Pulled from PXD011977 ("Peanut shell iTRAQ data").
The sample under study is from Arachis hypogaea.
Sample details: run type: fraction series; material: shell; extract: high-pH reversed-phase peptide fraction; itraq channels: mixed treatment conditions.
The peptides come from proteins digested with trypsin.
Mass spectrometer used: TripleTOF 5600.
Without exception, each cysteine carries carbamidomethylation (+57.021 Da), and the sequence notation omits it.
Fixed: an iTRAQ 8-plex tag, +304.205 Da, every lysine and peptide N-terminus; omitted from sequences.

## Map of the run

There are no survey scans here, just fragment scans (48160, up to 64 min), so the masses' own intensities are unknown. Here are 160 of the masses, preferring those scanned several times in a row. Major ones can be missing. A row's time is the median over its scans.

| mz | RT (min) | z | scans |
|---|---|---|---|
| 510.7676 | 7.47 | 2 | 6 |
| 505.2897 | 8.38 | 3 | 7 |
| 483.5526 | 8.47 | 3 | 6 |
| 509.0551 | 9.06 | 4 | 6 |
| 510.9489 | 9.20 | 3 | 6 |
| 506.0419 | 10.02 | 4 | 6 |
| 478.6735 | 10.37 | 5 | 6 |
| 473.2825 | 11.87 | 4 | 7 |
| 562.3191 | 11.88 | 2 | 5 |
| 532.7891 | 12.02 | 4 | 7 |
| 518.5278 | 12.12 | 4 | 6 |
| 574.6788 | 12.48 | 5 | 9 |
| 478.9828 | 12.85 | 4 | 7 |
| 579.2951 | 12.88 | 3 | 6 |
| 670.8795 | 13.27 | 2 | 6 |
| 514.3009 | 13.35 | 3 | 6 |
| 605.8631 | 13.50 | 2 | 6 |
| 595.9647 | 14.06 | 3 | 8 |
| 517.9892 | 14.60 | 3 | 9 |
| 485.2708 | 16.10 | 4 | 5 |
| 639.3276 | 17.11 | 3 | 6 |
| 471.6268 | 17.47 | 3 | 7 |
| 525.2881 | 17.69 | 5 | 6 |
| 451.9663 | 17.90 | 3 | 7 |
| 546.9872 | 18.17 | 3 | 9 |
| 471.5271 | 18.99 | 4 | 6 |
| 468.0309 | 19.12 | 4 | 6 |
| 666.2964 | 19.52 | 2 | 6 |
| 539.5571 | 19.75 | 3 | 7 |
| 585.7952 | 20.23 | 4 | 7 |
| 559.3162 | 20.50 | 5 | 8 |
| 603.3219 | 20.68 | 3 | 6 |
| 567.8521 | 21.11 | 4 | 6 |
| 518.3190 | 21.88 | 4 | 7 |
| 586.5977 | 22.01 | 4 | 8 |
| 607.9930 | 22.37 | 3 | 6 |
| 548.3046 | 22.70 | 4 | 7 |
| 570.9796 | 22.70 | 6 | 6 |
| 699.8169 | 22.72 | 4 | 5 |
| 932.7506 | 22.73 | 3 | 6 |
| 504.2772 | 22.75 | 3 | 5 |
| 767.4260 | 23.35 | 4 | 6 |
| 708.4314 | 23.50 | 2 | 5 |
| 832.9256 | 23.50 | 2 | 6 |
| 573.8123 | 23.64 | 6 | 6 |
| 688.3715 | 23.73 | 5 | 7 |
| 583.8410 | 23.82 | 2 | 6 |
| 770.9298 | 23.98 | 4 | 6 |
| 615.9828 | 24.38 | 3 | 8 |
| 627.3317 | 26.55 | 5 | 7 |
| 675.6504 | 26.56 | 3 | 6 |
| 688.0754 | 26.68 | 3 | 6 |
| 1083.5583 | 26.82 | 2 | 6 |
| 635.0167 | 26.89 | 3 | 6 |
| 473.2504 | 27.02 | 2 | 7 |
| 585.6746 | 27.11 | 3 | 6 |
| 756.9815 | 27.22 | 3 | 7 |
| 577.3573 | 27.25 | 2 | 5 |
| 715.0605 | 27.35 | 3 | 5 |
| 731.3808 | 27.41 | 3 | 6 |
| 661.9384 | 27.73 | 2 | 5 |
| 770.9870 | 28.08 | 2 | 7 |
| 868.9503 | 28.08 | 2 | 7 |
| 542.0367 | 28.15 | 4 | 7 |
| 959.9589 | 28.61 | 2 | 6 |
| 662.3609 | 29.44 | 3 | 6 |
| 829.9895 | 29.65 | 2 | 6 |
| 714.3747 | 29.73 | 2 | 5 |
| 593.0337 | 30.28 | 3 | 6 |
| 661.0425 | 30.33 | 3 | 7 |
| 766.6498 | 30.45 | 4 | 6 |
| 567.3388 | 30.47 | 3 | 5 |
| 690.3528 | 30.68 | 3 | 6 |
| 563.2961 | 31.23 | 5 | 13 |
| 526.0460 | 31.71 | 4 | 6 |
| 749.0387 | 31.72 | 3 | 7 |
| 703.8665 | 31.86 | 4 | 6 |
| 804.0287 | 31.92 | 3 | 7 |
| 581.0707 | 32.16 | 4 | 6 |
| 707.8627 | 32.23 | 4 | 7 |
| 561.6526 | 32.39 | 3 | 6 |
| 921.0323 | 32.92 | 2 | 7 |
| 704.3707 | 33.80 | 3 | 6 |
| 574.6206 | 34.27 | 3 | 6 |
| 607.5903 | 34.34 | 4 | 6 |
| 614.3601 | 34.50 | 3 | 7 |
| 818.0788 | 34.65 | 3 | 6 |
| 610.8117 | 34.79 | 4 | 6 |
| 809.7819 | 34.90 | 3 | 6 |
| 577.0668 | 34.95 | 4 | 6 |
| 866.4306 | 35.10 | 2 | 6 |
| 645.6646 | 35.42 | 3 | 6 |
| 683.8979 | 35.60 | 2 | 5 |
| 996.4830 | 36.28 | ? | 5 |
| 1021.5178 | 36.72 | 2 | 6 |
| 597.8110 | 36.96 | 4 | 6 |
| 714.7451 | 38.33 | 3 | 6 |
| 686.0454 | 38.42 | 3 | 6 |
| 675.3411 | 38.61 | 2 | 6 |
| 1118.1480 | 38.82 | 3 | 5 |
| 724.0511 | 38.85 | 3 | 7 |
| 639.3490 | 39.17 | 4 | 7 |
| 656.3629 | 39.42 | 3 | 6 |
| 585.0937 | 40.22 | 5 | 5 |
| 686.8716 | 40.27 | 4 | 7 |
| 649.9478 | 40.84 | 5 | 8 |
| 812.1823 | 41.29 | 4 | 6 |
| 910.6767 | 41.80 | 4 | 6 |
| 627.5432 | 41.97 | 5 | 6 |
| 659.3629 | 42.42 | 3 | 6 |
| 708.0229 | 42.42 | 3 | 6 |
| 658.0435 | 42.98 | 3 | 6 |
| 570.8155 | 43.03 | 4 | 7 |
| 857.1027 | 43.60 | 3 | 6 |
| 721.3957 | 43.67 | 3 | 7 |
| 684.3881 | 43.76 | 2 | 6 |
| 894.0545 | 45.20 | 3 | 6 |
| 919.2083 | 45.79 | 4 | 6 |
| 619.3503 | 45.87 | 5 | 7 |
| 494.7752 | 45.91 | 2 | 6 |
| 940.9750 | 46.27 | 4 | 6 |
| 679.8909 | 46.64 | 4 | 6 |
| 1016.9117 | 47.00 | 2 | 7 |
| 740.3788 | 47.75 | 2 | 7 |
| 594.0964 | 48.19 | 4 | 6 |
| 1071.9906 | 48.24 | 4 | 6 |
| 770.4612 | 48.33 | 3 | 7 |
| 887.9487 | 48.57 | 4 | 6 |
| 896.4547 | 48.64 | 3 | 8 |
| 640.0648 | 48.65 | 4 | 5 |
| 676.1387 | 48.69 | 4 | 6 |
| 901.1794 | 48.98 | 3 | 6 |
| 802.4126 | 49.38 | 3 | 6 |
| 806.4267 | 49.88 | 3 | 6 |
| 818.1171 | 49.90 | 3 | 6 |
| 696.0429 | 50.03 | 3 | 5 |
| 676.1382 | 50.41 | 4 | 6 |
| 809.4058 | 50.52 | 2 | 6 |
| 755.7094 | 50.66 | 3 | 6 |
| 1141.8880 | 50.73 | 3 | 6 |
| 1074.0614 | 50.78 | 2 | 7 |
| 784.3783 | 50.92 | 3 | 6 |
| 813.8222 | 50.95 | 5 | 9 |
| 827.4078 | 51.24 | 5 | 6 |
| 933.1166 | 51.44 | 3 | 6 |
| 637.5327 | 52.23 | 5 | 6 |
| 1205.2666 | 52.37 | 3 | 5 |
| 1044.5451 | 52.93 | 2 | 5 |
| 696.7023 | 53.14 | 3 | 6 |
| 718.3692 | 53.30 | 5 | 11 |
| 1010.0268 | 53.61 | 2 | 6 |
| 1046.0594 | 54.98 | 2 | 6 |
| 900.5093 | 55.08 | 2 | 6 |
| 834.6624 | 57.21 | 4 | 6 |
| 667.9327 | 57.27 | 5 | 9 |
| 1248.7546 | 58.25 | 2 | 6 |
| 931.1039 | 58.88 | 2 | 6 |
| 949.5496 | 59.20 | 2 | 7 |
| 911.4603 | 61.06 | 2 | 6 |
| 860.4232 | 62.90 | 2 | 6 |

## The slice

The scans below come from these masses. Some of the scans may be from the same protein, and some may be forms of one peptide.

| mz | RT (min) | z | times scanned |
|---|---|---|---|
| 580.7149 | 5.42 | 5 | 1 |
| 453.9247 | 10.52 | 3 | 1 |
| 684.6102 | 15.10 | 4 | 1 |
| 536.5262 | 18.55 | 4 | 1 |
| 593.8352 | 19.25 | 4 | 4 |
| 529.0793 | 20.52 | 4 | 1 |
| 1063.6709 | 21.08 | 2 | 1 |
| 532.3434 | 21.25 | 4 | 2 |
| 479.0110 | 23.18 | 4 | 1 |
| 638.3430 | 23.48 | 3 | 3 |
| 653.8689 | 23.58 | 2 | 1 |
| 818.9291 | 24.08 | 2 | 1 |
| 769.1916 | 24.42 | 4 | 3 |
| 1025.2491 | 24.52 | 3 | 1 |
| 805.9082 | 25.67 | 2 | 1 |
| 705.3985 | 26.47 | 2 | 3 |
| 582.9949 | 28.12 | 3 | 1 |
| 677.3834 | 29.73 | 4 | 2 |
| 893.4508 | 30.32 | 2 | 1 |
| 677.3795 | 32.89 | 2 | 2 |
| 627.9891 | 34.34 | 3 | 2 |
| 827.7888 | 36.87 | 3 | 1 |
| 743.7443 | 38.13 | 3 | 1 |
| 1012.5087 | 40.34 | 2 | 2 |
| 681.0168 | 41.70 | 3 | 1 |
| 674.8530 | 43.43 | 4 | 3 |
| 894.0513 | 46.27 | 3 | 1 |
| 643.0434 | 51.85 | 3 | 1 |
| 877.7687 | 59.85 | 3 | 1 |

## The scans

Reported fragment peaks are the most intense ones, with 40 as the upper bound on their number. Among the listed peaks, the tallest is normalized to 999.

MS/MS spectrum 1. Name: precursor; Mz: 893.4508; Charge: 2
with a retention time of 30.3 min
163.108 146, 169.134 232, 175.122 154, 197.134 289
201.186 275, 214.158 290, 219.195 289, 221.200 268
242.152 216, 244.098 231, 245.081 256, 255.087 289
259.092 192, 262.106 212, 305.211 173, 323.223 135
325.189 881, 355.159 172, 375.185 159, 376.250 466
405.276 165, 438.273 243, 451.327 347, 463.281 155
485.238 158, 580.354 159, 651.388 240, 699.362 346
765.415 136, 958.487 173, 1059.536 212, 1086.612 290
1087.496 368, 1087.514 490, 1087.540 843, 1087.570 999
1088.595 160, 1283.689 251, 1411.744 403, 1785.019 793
Putative peptide: ASIDN[Ammonia-loss]GLEPVQIQD, 35%
Source protein: Uncharacterized protein (Ahy_A05g021779, A0A445CYG4), if the peptide is right
Annotated peaks: y2-NH3 = 245.08, y2 = 262.11, intact tag = 305.21, internal PVQ = 325.19, y3 = 375.19, b1 = 376.25, internal PVQI = 438.27, b2 = 463.28, y4-H2O = 485.24, y6 = 699.36, b8 = 1087.57, b10 = 1283.69, b11 = 1411.74

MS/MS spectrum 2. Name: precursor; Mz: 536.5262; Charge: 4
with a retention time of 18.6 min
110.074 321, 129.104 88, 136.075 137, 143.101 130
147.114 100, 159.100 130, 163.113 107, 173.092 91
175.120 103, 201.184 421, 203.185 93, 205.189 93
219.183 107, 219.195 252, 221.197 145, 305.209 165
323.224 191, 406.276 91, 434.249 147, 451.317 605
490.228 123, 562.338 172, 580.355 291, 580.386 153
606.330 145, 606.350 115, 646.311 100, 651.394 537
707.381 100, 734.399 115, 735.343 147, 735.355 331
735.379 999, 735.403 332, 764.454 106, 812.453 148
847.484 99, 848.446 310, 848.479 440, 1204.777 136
Putative peptide: ELHQLVDTQEGVEEGR, 90%
Source protein: Uncharacterized protein (Ahy_A07g031789, A0A445C4Y2)
Annotated peaks: imm(H) = 110.07, y1 = 175.12, intact tag = 305.21, b1 = 434.25, y4 = 490.23, y6 = 646.31, b4 = 812.45

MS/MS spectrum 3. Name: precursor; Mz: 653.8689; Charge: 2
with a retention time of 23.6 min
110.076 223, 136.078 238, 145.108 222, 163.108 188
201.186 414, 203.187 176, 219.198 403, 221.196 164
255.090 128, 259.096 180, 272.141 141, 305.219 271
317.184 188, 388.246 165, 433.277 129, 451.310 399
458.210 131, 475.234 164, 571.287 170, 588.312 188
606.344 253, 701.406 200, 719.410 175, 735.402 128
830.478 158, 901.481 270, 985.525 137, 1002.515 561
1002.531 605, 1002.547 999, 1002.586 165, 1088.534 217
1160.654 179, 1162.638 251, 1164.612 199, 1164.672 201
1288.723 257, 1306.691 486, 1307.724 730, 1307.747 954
Putative peptide: TAEIIWGGR, 90%
Source protein: 2-carboxy-D-arabinitol-1-phosphatase (Ahy_B03g068624, A0A445AAC4)
Annotated peaks: y4-NH3 = 458.21, y4 = 475.23, y5-NH3 = 571.29, y5 = 588.31, b3 = 606.34, y6 = 701.41, b4 = 719.41, y8 = 901.48

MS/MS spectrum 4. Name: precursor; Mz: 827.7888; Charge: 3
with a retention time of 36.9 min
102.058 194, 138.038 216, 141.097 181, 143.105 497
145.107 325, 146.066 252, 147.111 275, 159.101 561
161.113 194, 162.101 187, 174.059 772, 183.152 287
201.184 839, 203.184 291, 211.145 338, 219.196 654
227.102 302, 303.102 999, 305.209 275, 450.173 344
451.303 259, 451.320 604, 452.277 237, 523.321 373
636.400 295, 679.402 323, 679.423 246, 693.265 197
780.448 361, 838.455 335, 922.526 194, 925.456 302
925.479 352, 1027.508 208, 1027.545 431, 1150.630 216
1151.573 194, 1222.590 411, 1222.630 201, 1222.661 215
Putative peptide: FAISDSPEAPLVVATPMK, 99%
Source protein: Uncharacterized protein (Ahy_A10g049345, A0A445B6X0)
Annotated peaks: intact tag = 305.21, y1 = 451.32, b1 = 452.28, b2 = 523.32, b3 = 636.40, y3 = 679.40, y4 = 780.45, b5 = 838.46, b6 = 925.48, b8 = 1151.57, b9 = 1222.63

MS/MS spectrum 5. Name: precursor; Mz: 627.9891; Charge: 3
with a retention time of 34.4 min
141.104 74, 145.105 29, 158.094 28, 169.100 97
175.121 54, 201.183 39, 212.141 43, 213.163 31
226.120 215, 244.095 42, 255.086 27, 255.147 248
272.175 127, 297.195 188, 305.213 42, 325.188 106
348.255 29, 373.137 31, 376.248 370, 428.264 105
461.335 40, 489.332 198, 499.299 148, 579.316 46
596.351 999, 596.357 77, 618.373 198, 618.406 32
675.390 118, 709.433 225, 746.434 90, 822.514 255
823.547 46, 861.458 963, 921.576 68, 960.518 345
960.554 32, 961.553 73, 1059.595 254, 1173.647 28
Putative peptide: unassigned
Some peaks fit a peptide that may have been co-isolated: ALEGADVVIIPAGVPR (3+, m/z 627.70): y4 = 428.26, b2 = 489.33, y5 = 499.30, y6 = 596.35, b3 = 618.37, y7 = 709.43, b5 = 746.43, y8 = 822.51, b6 = 861.46, b8 = 1059.60

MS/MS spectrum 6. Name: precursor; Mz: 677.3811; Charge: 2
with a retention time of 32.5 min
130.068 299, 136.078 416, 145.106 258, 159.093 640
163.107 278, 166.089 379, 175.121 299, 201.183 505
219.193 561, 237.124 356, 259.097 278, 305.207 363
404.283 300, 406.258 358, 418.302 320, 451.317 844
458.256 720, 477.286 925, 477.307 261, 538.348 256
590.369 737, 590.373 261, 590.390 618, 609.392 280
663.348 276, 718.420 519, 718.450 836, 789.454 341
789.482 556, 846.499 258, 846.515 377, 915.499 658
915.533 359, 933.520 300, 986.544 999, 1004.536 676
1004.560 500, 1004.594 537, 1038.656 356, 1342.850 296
Putative peptide: TAIQAGSALAF, 99%
Source protein: Uncharacterized protein (Ahy_A06g026658, A0A444YHD0)
Annotated peaks: y1 = 166.09, y2 = 237.12, b1 = 406.26, b3 = 590.37, b4 = 718.45, b5 = 789.48, b6 = 846.50, b7-H2O = 915.53, b7 = 933.52, b8-H2O = 986.54, b8 = 1004.56

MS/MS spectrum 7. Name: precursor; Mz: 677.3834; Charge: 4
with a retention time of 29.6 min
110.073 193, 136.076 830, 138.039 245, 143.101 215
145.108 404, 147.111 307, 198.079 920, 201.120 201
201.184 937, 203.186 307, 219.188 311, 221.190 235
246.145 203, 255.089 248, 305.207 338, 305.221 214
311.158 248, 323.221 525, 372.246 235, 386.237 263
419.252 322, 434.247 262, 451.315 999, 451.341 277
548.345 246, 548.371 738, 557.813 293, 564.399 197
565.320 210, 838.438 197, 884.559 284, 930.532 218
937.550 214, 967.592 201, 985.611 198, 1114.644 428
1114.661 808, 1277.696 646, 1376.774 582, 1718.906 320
Putative peptide: RNPVLTEYVVQDLNVNPK, 99%
Source protein: Methyltransferase type 11 domain-containing protein (Ahy_A05g023365, A0A445D3B2)
Annotated peaks: imm(Y) = 136.08, b4++ = 386.24, y1 = 451.32, y2 = 548.37, b5 = 884.56, b6-H2O = 967.59, b6 = 985.61, b7 = 1114.64, b8 = 1277.70, b9 = 1376.77, b12 = 1718.91

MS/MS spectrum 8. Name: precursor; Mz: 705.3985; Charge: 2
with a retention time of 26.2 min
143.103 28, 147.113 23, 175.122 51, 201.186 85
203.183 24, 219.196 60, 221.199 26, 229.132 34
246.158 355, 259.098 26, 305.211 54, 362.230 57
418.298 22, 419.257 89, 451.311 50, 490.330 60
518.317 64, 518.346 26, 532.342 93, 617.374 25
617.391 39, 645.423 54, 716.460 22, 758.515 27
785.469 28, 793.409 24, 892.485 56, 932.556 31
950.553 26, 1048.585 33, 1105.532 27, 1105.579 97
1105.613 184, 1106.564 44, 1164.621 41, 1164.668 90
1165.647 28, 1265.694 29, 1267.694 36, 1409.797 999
Putative peptide: GGVVVSFVDAR, 99%
Source protein: Rubisco accumulation factor 1 C-terminal domain-containing protein (Ahy_B02g061305, A0A445AKK3)
Annotated peaks: y1 = 175.12, y2-NH3 = 229.13, y2 = 246.16, intact tag = 305.21, b1 = 362.23, b2 = 419.26, a3 = 490.33, b3 = 518.32, b4 = 617.39, b5 = 716.46, b6-H2O = 785.47, y7 = 793.41, y8 = 892.49, b7-H2O = 932.56, b7 = 950.55, y10 = 1048.59, b9 = 1164.67, p = 1409.80

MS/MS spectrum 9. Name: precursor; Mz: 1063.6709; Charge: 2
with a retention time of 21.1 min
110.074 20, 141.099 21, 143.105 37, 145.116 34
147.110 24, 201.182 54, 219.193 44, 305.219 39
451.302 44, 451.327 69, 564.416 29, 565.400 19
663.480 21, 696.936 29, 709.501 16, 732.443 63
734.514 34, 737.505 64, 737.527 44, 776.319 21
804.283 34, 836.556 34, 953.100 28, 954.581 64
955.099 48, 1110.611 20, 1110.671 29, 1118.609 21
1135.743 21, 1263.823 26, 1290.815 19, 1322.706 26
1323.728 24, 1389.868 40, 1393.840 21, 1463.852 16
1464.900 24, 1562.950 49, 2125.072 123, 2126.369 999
Putative peptide: KVVSLQEAVIK, 99%
Source protein: Uncharacterized protein (Ahy_A04g017068, A0A445D9V5)
Annotated peaks: y1 = 451.33, y3 = 663.48, b7++ = 696.94, b8++ = 732.44, y4 = 734.51, b1 = 737.51, b6 = 1263.82, y9 = 1290.82, y10 = 1389.87, b9 = 1562.95, p = 2126.37

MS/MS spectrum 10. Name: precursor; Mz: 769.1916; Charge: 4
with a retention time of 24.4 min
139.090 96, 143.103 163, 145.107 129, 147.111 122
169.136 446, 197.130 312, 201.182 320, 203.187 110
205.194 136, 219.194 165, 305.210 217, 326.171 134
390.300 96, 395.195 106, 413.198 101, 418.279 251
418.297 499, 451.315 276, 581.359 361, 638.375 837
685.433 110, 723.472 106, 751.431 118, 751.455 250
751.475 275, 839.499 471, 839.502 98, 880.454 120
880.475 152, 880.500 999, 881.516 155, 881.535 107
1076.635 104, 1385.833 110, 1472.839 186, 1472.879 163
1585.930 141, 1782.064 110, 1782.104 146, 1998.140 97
Putative peptide: LYGIEPVESPVLSGGKPGPHK, 99%
Source protein: Cysteine synthase (Ahy_A09g044323, A0A445BK32)
Annotated peaks: intact tag = 305.21, internal EPV = 326.17, a1 = 390.30, b1 = 418.30, y1 = 451.32, b2 = 581.36, b3 = 638.38, y3 = 685.43, a4 = 723.47, b4 = 751.48, y5 = 839.50, b5 = 880.50, b7 = 1076.64, y8 = 1385.83, y9 = 1472.88, y12 = 1782.10, y14 = 1998.14

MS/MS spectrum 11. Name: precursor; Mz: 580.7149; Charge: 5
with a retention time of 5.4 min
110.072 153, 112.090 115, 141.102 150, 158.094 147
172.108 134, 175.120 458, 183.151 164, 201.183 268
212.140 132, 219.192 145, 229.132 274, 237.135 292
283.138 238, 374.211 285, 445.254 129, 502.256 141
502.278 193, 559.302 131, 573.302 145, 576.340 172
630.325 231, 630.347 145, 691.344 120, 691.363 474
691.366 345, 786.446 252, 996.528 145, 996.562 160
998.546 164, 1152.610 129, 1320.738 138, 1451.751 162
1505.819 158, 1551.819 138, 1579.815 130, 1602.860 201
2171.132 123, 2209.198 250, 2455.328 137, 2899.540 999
Putative peptide: RDDAPRPGQPGQAPRPIGVGAGAGAAR, 99%
Source protein: 40S ribosomal protein S26 (Ahy_A10g050891, A0A445BAT1)
Annotated peaks: y1-NH3 = 158.09, y1 = 175.12, y2-NH3 = 229.13, internal PGQ = 283.14, y4 = 374.21, y5 = 445.25, y6 = 502.28, b2-NH3 = 559.30, y7 = 573.30, b2 = 576.34, y8 = 630.33, b3 = 691.37, y12 = 996.56, b6-NH3 = 998.55, b8-NH3 = 1152.61, y15 = 1320.74, b11 = 1451.75, y17 = 1505.82, a12 = 1551.82, b12 = 1579.82, y18 = 1602.86, b18 = 2171.13, y24 = 2209.20, b22 = 2455.33, p = 2899.54

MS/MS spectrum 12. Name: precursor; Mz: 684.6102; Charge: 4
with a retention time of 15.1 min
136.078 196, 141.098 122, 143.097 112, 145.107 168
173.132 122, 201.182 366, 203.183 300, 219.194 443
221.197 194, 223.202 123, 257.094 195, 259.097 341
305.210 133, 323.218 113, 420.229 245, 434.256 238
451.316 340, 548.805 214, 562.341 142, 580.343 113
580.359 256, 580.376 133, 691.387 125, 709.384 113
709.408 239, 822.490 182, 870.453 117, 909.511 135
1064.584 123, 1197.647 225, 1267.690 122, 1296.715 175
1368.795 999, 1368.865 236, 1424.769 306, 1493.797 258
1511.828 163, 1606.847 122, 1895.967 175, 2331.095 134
Putative peptide: DKEDTVQSLN[Deamidated]SSLEEK, 85%; alternatively DKEDTVQSLNSSLEEK at M+1, 5%
Either deamidation, or the instrument picked a heavier isotope.
Source protein: MAR-binding filament-like protein (Ahy_A07g037363, A0A445CII2)
Annotated peaks, assuming the first: intact tag = 305.21, b1 = 420.23, y1 = 451.32, b4++ = 548.81, y2-H2O = 562.34, y2 = 580.36, y3-H2O = 691.39, y3 = 709.41, y4 = 822.49, b10++ = 870.45, y5 = 909.51, b5 = 1197.65, b6 = 1296.72, b7 = 1424.77, b8-H2O = 1493.80, b8 = 1511.83, b12-H2O = 1895.97

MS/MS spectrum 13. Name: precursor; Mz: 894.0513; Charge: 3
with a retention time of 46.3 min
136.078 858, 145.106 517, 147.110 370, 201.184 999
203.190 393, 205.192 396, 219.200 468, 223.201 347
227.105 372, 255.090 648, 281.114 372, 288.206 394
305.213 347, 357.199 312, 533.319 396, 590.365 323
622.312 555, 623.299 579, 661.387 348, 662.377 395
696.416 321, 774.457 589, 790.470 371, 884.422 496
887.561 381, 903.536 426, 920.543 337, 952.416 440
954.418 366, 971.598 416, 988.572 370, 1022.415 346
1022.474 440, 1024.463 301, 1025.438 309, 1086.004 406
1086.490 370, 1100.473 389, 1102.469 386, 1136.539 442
Putative peptide: not identified

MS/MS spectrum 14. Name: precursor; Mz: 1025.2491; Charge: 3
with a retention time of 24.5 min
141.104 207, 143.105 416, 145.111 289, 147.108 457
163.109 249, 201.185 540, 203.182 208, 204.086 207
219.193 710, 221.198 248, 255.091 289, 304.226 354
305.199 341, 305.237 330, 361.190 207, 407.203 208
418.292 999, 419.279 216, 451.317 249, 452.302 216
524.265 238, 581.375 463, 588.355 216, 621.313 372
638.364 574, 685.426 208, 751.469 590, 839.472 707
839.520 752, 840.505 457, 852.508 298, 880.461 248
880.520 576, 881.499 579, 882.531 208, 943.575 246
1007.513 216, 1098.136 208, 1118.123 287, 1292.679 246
Same neutral mass as scan 10, at another charge and at about the same time. The peaks in common include that scan's b1, b4, y1, y3 and y5.
Putative peptide: LYGIEPVESPVLSGGKPGPHK, 90%
Source protein: Cysteine synthase (Ahy_A09g044323, A0A445BK32)
Annotated peaks: b1 = 418.29, y1 = 451.32, y3 = 685.43, b4 = 751.47, y5 = 839.52, a5 = 852.51, b5 = 880.52, y12-H2O++ = 882.53, b9 = 1292.68

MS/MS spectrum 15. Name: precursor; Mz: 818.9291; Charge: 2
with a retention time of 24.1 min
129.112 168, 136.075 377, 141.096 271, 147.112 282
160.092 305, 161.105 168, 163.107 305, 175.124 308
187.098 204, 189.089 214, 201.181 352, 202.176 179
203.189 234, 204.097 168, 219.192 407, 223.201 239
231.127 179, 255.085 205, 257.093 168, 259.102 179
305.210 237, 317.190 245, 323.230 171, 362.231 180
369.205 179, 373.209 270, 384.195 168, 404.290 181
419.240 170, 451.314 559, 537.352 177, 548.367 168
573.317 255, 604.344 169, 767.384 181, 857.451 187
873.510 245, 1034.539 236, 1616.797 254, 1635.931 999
Putative peptide: no reliable match

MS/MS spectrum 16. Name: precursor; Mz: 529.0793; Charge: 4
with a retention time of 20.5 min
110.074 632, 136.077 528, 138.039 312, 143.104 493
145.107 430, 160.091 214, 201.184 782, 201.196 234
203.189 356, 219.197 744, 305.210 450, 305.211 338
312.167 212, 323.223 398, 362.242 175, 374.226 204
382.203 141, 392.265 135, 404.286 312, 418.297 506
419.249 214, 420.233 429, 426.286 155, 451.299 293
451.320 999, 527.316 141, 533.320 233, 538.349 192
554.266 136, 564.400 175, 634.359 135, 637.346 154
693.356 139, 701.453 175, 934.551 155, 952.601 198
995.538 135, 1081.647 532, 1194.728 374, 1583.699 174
Putative peptide: NKTELLNQLK, 99%
Source protein: 60S ribosomal protein (Ahy_B09g099547, A0A444XU82)
Annotated peaks: intact tag = 305.21, b1 = 419.25, b2++ = 426.29, y1 = 451.32, y2 = 564.40, b3 = 952.60, b4 = 1081.65, b5 = 1194.73

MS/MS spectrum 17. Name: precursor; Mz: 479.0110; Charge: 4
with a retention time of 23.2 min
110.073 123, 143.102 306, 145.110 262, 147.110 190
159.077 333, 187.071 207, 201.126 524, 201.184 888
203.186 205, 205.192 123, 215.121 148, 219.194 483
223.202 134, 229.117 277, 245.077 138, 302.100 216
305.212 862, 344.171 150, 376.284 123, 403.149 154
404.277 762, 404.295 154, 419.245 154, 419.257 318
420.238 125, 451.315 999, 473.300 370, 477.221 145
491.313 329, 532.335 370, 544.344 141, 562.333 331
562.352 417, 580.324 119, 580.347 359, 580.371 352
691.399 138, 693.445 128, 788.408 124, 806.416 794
Putative peptide: VSAEDLDADLEK, 99%
Source protein: RRM domain-containing protein (Ahy_A08g039194, A0A445BVK4)
Annotated peaks: internal DAD = 302.10, intact tag = 305.21, a1 = 376.28, internal SAED = 403.15, b1 = 404.28, y1 = 451.32, b2-H2O = 473.30, b2 = 491.31, b3-H2O = 544.34, b3 = 562.35, y2 = 580.37, b4 = 691.40, y3 = 693.45, b5-H2O = 788.41, b5 = 806.42

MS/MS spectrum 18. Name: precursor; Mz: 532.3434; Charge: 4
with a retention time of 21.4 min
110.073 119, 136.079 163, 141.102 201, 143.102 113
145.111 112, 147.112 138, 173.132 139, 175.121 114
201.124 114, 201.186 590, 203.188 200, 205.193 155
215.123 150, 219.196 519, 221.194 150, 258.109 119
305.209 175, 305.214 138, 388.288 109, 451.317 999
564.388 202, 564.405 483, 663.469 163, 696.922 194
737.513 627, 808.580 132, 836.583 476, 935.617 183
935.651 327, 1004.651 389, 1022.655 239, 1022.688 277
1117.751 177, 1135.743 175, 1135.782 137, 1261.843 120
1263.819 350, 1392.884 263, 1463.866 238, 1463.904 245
Same neutral mass as scan 9, in a different charge state and at about the same time. The peaks in common include scan 9's b1, b6, y1 and y3.
Putative peptide: KVVSLQEAVIK, 99%
Source protein: Uncharacterized protein (Ahy_A04g017068, A0A445D9V5)
Annotated peaks: internal SL = 201.12, internal QE = 258.11, intact tag = 305.21, y1 = 451.32, y2 = 564.41, y3 = 663.47, b1 = 737.51, a2 = 808.58, b2 = 836.58, b3 = 935.65, b4 = 1022.69, b5-H2O = 1117.75, b5 = 1135.78, b6 = 1263.82, b7 = 1392.88, b8 = 1463.90

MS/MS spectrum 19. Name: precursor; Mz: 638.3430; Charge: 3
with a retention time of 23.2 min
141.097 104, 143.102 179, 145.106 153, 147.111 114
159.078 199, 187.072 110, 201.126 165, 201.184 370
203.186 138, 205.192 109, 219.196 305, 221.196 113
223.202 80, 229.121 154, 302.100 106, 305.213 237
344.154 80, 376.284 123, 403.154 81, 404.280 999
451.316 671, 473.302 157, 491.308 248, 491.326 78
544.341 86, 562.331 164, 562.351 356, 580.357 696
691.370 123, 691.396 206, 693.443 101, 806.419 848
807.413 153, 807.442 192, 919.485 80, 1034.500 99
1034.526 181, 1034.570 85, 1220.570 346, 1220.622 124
The same neutral mass as scan 17, at another charge and at about the same time. Recurring here: that scan's b1, b2, b3, b4, b5, y1, y2 and y3.
Putative peptide: VSAEDLDADLEK, 99%
Source protein: RRM domain-containing protein (Ahy_A08g039194, A0A445BVK4)
Annotated peaks: internal DA = 187.07, intact tag = 305.21, a1 = 376.28, b1 = 404.28, y1 = 451.32, b2-H2O = 473.30, b2 = 491.31, b3-H2O = 544.34, b3 = 562.35, y2 = 580.36, b4 = 691.40, y3 = 693.44, b5 = 806.42, b7 = 1034.53, b9 = 1220.57

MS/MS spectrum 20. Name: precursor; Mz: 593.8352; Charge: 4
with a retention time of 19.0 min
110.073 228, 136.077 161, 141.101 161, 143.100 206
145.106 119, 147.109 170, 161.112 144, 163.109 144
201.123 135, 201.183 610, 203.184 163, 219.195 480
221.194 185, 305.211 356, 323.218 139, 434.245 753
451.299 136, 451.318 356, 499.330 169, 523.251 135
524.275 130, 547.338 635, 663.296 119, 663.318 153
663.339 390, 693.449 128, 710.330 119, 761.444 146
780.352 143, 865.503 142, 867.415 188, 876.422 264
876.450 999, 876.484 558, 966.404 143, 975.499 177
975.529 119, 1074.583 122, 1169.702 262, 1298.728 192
Putative peptide: ELVDDVVEGN[Deamidated]GGKK, 95%
Source protein: Uncharacterized protein (Ahy_A04g017068, A0A445D9V5)
Annotated peaks: intact tag = 305.21, b1 = 434.25, y1 = 451.32, y4++ = 499.33, b2 = 547.34, b4 = 761.44, b5 = 876.45, b6 = 975.53, b7 = 1074.58, y6 = 1169.70, y7 = 1298.73

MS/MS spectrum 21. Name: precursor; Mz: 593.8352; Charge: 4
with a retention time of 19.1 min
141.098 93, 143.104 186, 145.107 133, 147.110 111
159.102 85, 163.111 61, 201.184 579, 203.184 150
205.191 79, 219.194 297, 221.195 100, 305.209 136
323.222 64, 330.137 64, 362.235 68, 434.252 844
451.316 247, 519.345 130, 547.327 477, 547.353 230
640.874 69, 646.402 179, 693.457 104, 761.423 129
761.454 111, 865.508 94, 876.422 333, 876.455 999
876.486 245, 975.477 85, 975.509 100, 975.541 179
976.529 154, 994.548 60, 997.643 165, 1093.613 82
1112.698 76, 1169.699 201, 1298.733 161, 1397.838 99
The same precursor as scan 20 and at about the same time. Recurring here: scan 20's b1, b2, b5, b6, y1, y6 and y7.
Putative peptide: ELVDDVVEGN[Deamidated]GGKK, 95%
Source protein: Uncharacterized protein (Ahy_A04g017068, A0A445D9V5)
Annotated peaks: intact tag = 305.21, b1 = 434.25, y1 = 451.32, a2 = 519.35, b2 = 547.33, y7-H2O++ = 640.87, b3 = 646.40, b4 = 761.42, b5 = 876.46, b6 = 975.54, y4 = 997.64, y5 = 1112.70, y6 = 1169.70, y7 = 1298.73, y8 = 1397.84

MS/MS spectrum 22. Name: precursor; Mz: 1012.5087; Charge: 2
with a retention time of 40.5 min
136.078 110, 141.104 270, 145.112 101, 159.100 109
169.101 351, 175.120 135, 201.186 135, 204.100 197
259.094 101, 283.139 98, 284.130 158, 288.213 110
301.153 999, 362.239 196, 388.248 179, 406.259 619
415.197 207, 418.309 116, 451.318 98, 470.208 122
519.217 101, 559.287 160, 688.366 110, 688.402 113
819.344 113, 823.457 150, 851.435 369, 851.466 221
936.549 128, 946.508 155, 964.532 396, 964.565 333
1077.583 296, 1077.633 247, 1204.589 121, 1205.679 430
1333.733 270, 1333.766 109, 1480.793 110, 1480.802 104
Putative peptide: TPNAYILQQFENPAN, 99%
Source protein: Cysteine synthase (Ahy_A09g044323, A0A445BK32)
Annotated peaks: imm(Y) = 136.08, y2 = 204.10, y3-NH3 = 284.13, y3 = 301.15, b1 = 406.26, y4 = 415.20, internal PNAYI = 559.29, b4 = 688.40, b5 = 851.47, a6 = 936.55, b6 = 964.53, b7 = 1077.63, b8 = 1205.68, b9 = 1333.73, b10 = 1480.80

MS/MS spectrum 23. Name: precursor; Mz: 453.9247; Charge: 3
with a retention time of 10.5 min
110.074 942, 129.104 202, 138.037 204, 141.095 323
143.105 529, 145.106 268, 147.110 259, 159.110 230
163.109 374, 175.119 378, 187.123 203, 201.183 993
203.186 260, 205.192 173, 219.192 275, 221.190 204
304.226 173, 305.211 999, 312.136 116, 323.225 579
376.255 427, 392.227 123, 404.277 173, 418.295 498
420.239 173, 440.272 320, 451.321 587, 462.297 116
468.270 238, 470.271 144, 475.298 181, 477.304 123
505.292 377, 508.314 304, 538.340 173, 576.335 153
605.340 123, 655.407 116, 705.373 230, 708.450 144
Putative peptide: AEAEFGK, 95%
Source protein: soluble epoxide hydrolase (Ahy_B06g081002, A0A444YJP7)
Annotated peaks: b1 = 376.26, y1 = 451.32, a2 = 477.30, b2 = 505.29, b3 = 576.34, y3 = 655.41, b4 = 705.37

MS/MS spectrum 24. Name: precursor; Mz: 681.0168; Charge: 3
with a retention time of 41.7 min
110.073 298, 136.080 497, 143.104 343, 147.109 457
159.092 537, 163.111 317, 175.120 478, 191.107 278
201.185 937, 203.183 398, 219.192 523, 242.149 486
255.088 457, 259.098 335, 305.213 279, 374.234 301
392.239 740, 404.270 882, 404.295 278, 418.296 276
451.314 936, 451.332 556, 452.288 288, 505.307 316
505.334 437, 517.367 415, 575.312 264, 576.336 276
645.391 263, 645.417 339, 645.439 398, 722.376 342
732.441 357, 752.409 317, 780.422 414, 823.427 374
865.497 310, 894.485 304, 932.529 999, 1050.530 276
Putative peptide: no confident match

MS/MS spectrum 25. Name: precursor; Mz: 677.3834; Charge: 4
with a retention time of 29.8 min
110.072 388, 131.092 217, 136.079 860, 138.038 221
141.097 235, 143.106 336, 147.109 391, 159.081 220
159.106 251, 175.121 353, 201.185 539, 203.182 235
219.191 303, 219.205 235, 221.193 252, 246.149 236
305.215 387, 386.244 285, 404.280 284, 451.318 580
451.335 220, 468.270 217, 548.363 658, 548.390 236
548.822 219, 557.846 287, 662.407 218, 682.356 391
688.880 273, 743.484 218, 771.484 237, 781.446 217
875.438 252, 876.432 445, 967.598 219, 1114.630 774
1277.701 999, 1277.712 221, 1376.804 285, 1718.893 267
Same precursor as scan 7 and at about the same time. The peaks in common include that scan's b4++, b8, b9, y1 and y2.
Putative peptide: RNPVLTEYVVQDLNVNPK, 90%
Source protein: Methyltransferase type 11 domain-containing protein (Ahy_A05g023365, A0A445D3B2)
Annotated peaks: imm(Y) = 136.08, intact tag = 305.22, b4++ = 386.24, y1 = 451.32, y2 = 548.36, b7-H2O++ = 548.82, y3 = 662.41, a4 = 743.48, b4 = 771.48, b6-H2O = 967.60, y17-H2O++ = 1114.63, b8 = 1277.71, b9 = 1376.80

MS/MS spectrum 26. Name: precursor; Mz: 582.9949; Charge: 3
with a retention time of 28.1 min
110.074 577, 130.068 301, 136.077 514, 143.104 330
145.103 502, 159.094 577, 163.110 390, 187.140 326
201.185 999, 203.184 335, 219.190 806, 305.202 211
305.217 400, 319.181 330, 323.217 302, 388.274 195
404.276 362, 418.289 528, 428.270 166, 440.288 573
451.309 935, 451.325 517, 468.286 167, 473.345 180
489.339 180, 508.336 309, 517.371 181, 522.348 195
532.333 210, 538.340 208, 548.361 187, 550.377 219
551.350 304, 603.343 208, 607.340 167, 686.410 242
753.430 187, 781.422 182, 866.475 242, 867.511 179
Putative peptide: no reliable match

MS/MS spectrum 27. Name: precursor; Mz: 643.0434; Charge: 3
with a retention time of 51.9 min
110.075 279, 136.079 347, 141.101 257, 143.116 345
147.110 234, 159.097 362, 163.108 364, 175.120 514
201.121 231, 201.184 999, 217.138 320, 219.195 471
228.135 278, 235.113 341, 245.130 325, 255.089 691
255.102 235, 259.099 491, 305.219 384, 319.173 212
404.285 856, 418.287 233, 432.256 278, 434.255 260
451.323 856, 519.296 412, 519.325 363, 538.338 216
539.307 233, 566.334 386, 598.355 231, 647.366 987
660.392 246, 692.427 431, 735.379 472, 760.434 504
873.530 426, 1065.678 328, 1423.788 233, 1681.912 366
Putative peptide: VN[Deamidated]QLIIDFLDK, 75%; alternatively VNQ[Deamidated]LIIDFLDK, 25%
The doubt is over which residue is modified.
Source protein: AB hydrolase-1 domain-containing protein (Ahy_B03g066876, A0A445A5E1)
Annotated peaks, assuming the first: b1 = 404.29, y1 = 451.32, y6-NH3++ = 519.30, y2 = 566.33, b3 = 647.37, b5 = 873.53

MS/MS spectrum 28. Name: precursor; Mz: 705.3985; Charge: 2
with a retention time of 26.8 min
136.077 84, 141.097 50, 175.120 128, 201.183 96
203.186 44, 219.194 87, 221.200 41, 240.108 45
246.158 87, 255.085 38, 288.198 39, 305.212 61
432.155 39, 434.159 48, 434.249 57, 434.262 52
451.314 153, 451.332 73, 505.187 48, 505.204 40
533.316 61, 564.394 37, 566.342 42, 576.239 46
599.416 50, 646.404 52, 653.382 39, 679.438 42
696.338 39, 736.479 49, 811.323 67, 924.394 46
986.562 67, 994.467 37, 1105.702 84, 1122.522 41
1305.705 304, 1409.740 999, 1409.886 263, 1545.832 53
Putative peptide: GGVVVSFVDAR, 60%
Source protein: Rubisco accumulation factor 1 C-terminal domain-containing protein (Ahy_B02g061305, A0A445AKK3), if the peptide is right
Annotated peaks: y1 = 175.12, y2 = 246.16, intact tag = 305.21

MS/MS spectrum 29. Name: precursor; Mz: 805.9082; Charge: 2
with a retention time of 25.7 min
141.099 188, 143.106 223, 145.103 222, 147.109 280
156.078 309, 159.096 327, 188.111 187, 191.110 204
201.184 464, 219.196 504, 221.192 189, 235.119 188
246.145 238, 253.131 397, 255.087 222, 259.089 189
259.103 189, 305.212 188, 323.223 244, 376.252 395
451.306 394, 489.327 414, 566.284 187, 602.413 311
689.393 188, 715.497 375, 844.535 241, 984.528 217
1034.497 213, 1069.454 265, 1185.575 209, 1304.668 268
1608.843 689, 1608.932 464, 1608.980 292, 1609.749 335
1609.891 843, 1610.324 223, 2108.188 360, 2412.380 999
Putative peptide: no peptide assigned

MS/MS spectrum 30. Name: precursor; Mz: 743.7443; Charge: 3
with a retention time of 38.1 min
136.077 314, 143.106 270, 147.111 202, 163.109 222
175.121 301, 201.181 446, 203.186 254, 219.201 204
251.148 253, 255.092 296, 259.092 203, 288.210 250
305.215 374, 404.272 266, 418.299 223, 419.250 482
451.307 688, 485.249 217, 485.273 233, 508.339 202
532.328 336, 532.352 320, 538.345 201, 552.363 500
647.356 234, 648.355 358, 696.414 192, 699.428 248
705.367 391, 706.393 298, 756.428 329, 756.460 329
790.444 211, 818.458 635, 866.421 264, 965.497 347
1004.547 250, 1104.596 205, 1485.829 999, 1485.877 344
Putative peptide: NAGSRIPAFTSRESK, 50%; alternatively NLSLGNRRTTAGNLPANR, 10%
The evidence is split between these peptides.
Source protein: Beta-glucosidase (Ahy_A02g005946, A0A445E8W5), if the peptide is right
Annotated peaks, assuming the first: intact tag = 305.22, b1 = 419.25, y2 = 538.35, b5 = 790.44

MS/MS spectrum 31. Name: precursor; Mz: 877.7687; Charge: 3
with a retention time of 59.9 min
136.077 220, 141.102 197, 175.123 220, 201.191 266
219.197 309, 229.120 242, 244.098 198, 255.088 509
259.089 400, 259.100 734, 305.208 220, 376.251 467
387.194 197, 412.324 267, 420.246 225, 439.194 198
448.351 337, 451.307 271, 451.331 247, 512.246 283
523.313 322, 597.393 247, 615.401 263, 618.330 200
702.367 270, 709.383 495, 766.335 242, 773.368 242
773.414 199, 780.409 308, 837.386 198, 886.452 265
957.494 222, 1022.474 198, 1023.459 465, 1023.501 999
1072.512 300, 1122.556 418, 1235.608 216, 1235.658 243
Putative peptide: AFADAGADVLFIDALASVEEM[Oxidation]R, 90%
Source protein: Uncharacterized protein (Ahy_A04g017068, A0A445D9V5)
Annotated peaks: b1 = 376.25, b2 = 523.31, b4 = 709.38, y6 = 766.34, b5 = 780.41, y7 = 837.39, y9-CH4SO = 957.49, b8 = 1023.50, b9 = 1122.56, b10 = 1235.66

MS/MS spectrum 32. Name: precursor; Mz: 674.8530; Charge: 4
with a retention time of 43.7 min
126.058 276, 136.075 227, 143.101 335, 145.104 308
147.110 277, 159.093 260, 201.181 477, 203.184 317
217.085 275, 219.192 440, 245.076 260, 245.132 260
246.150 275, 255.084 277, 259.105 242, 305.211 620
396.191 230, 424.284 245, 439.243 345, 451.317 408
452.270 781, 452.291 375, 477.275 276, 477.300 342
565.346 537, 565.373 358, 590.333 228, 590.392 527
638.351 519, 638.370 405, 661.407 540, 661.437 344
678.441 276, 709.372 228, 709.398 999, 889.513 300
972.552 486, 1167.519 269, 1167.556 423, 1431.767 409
Putative peptide: FWAVDEDPPPFPTNTLNK, 90%
Source protein: glucose-6-phosphate 1-epimerase (Ahy_B04g070652, A0A444ZI52)
Annotated peaks: imm(W) = 159.09, intact tag = 305.21, a1 = 424.28, y1 = 451.32, b1 = 452.27, b2 = 638.35, y3-NH3 = 661.41, y3 = 678.44, b3 = 709.40, b7 = 1167.56

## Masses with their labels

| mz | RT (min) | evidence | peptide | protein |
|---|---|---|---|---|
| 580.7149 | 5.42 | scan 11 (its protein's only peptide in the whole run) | RDDAPRPGQPGQAPRPIGVGAGAGAAR | 40S ribosomal protein S26 (A0A445BAT1) (rests on one peptide) |
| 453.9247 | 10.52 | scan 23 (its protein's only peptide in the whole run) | AEAEFGK | soluble epoxide hydrolase (A0A444YJP7) (rests on one peptide) |
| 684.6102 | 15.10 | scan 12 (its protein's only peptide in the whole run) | DKEDTVQSLN[Deamidated]SSLEEK | MAR-binding filament-like protein (A0A445CII2) (rests on one peptide) |
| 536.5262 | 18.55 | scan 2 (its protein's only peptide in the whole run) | ELHQLVDTQEGVEEGR | Uncharacterized protein (A0A445C4Y2) (rests on one peptide) |
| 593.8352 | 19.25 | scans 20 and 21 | ELVDDVVEGN[Deamidated]GGKK | Uncharacterized protein (A0A445D9V5) |
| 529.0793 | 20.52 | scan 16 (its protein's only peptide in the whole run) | NKTELLNQLK | 60S ribosomal protein (A0A444XU82) (rests on one peptide) |
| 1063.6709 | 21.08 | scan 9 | KVVSLQEAVIK | Uncharacterized protein (A0A445D9V5) |
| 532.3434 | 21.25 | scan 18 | KVVSLQEAVIK | Uncharacterized protein (A0A445D9V5) |
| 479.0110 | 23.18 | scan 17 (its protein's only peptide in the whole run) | VSAEDLDADLEK | RRM domain-containing protein (A0A445BVK4) (rests on one peptide) |
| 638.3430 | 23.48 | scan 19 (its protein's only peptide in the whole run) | VSAEDLDADLEK | RRM domain-containing protein (A0A445BVK4) (rests on one peptide) |
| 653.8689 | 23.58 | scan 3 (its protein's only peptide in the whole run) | TAEIIWGGR | 2-carboxy-D-arabinitol-1-phosphatase (A0A445AAC4) (rests on one peptide) |
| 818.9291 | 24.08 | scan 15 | unassigned | - |
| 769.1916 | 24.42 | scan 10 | LYGIEPVESPVLSGGKPGPHK | Cysteine synthase (A0A445BK32) |
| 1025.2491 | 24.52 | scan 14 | LYGIEPVESPVLSGGKPGPHK | Cysteine synthase (A0A445BK32) |
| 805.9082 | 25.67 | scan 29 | unassigned | - |
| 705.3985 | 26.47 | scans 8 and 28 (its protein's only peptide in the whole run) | GGVVVSFVDAR | Rubisco accumulation factor 1 C-terminal domain-containing protein (A0A445AKK3) (rests on one peptide) |
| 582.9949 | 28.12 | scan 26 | unassigned | - |
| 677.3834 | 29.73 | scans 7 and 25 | RNPVLTEYVVQDLNVNPK | Methyltransferase type 11 domain-containing protein (A0A445D3B2) |
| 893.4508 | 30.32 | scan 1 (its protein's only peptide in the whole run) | ASIDN[Ammonia-loss]GLEPVQIQD (only a guess) | Uncharacterized protein (A0A445CYG4), if the peptide is right (rests on one peptide) |
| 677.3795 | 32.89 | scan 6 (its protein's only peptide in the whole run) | TAIQAGSALAF | Uncharacterized protein (A0A444YHD0) (rests on one peptide) |
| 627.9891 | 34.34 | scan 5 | unassigned | - |
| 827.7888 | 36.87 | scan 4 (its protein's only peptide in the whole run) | FAISDSPEAPLVVATPMK | Uncharacterized protein (A0A445B6X0) (rests on one peptide) |
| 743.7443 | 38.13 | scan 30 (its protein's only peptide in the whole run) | NAGSRIPAFTSRESK (uncertain) | Beta-glucosidase (A0A445E8W5), if the peptide is right (rests on one peptide) |
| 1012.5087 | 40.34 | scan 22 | TPNAYILQQFENPAN | Cysteine synthase (A0A445BK32) |
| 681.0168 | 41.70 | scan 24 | unassigned | - |
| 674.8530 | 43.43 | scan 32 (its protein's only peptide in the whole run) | FWAVDEDPPPFPTNTLNK | glucose-6-phosphate 1-epimerase (A0A444ZI52) (rests on one peptide) |
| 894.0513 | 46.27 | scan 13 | unassigned | - |
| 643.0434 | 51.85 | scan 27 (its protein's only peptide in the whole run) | VN[Deamidated]QLIIDFLDK (site uncertain) | AB hydrolase-1 domain-containing protein (A0A445A5E1) (rests on one peptide) |
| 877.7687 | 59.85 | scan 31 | AFADAGADVLFIDALASVEEM[Oxidation]R | Uncharacterized protein (A0A445D9V5) |

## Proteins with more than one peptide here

- Scans 9, 18, 20, 21 and 31: 3 peptides of Uncharacterized protein (Ahy_A04g017068, A0A445D9V5). These scans cover residues 210-220, 258-279 and 411-424 of its 446 residues.
- Scans 10, 14 and 22: 2 peptides of Cysteine synthase (Ahy_A09g044323, A0A445BK32). These scans cover residues 142-156 and 205-225 of its 325 residues.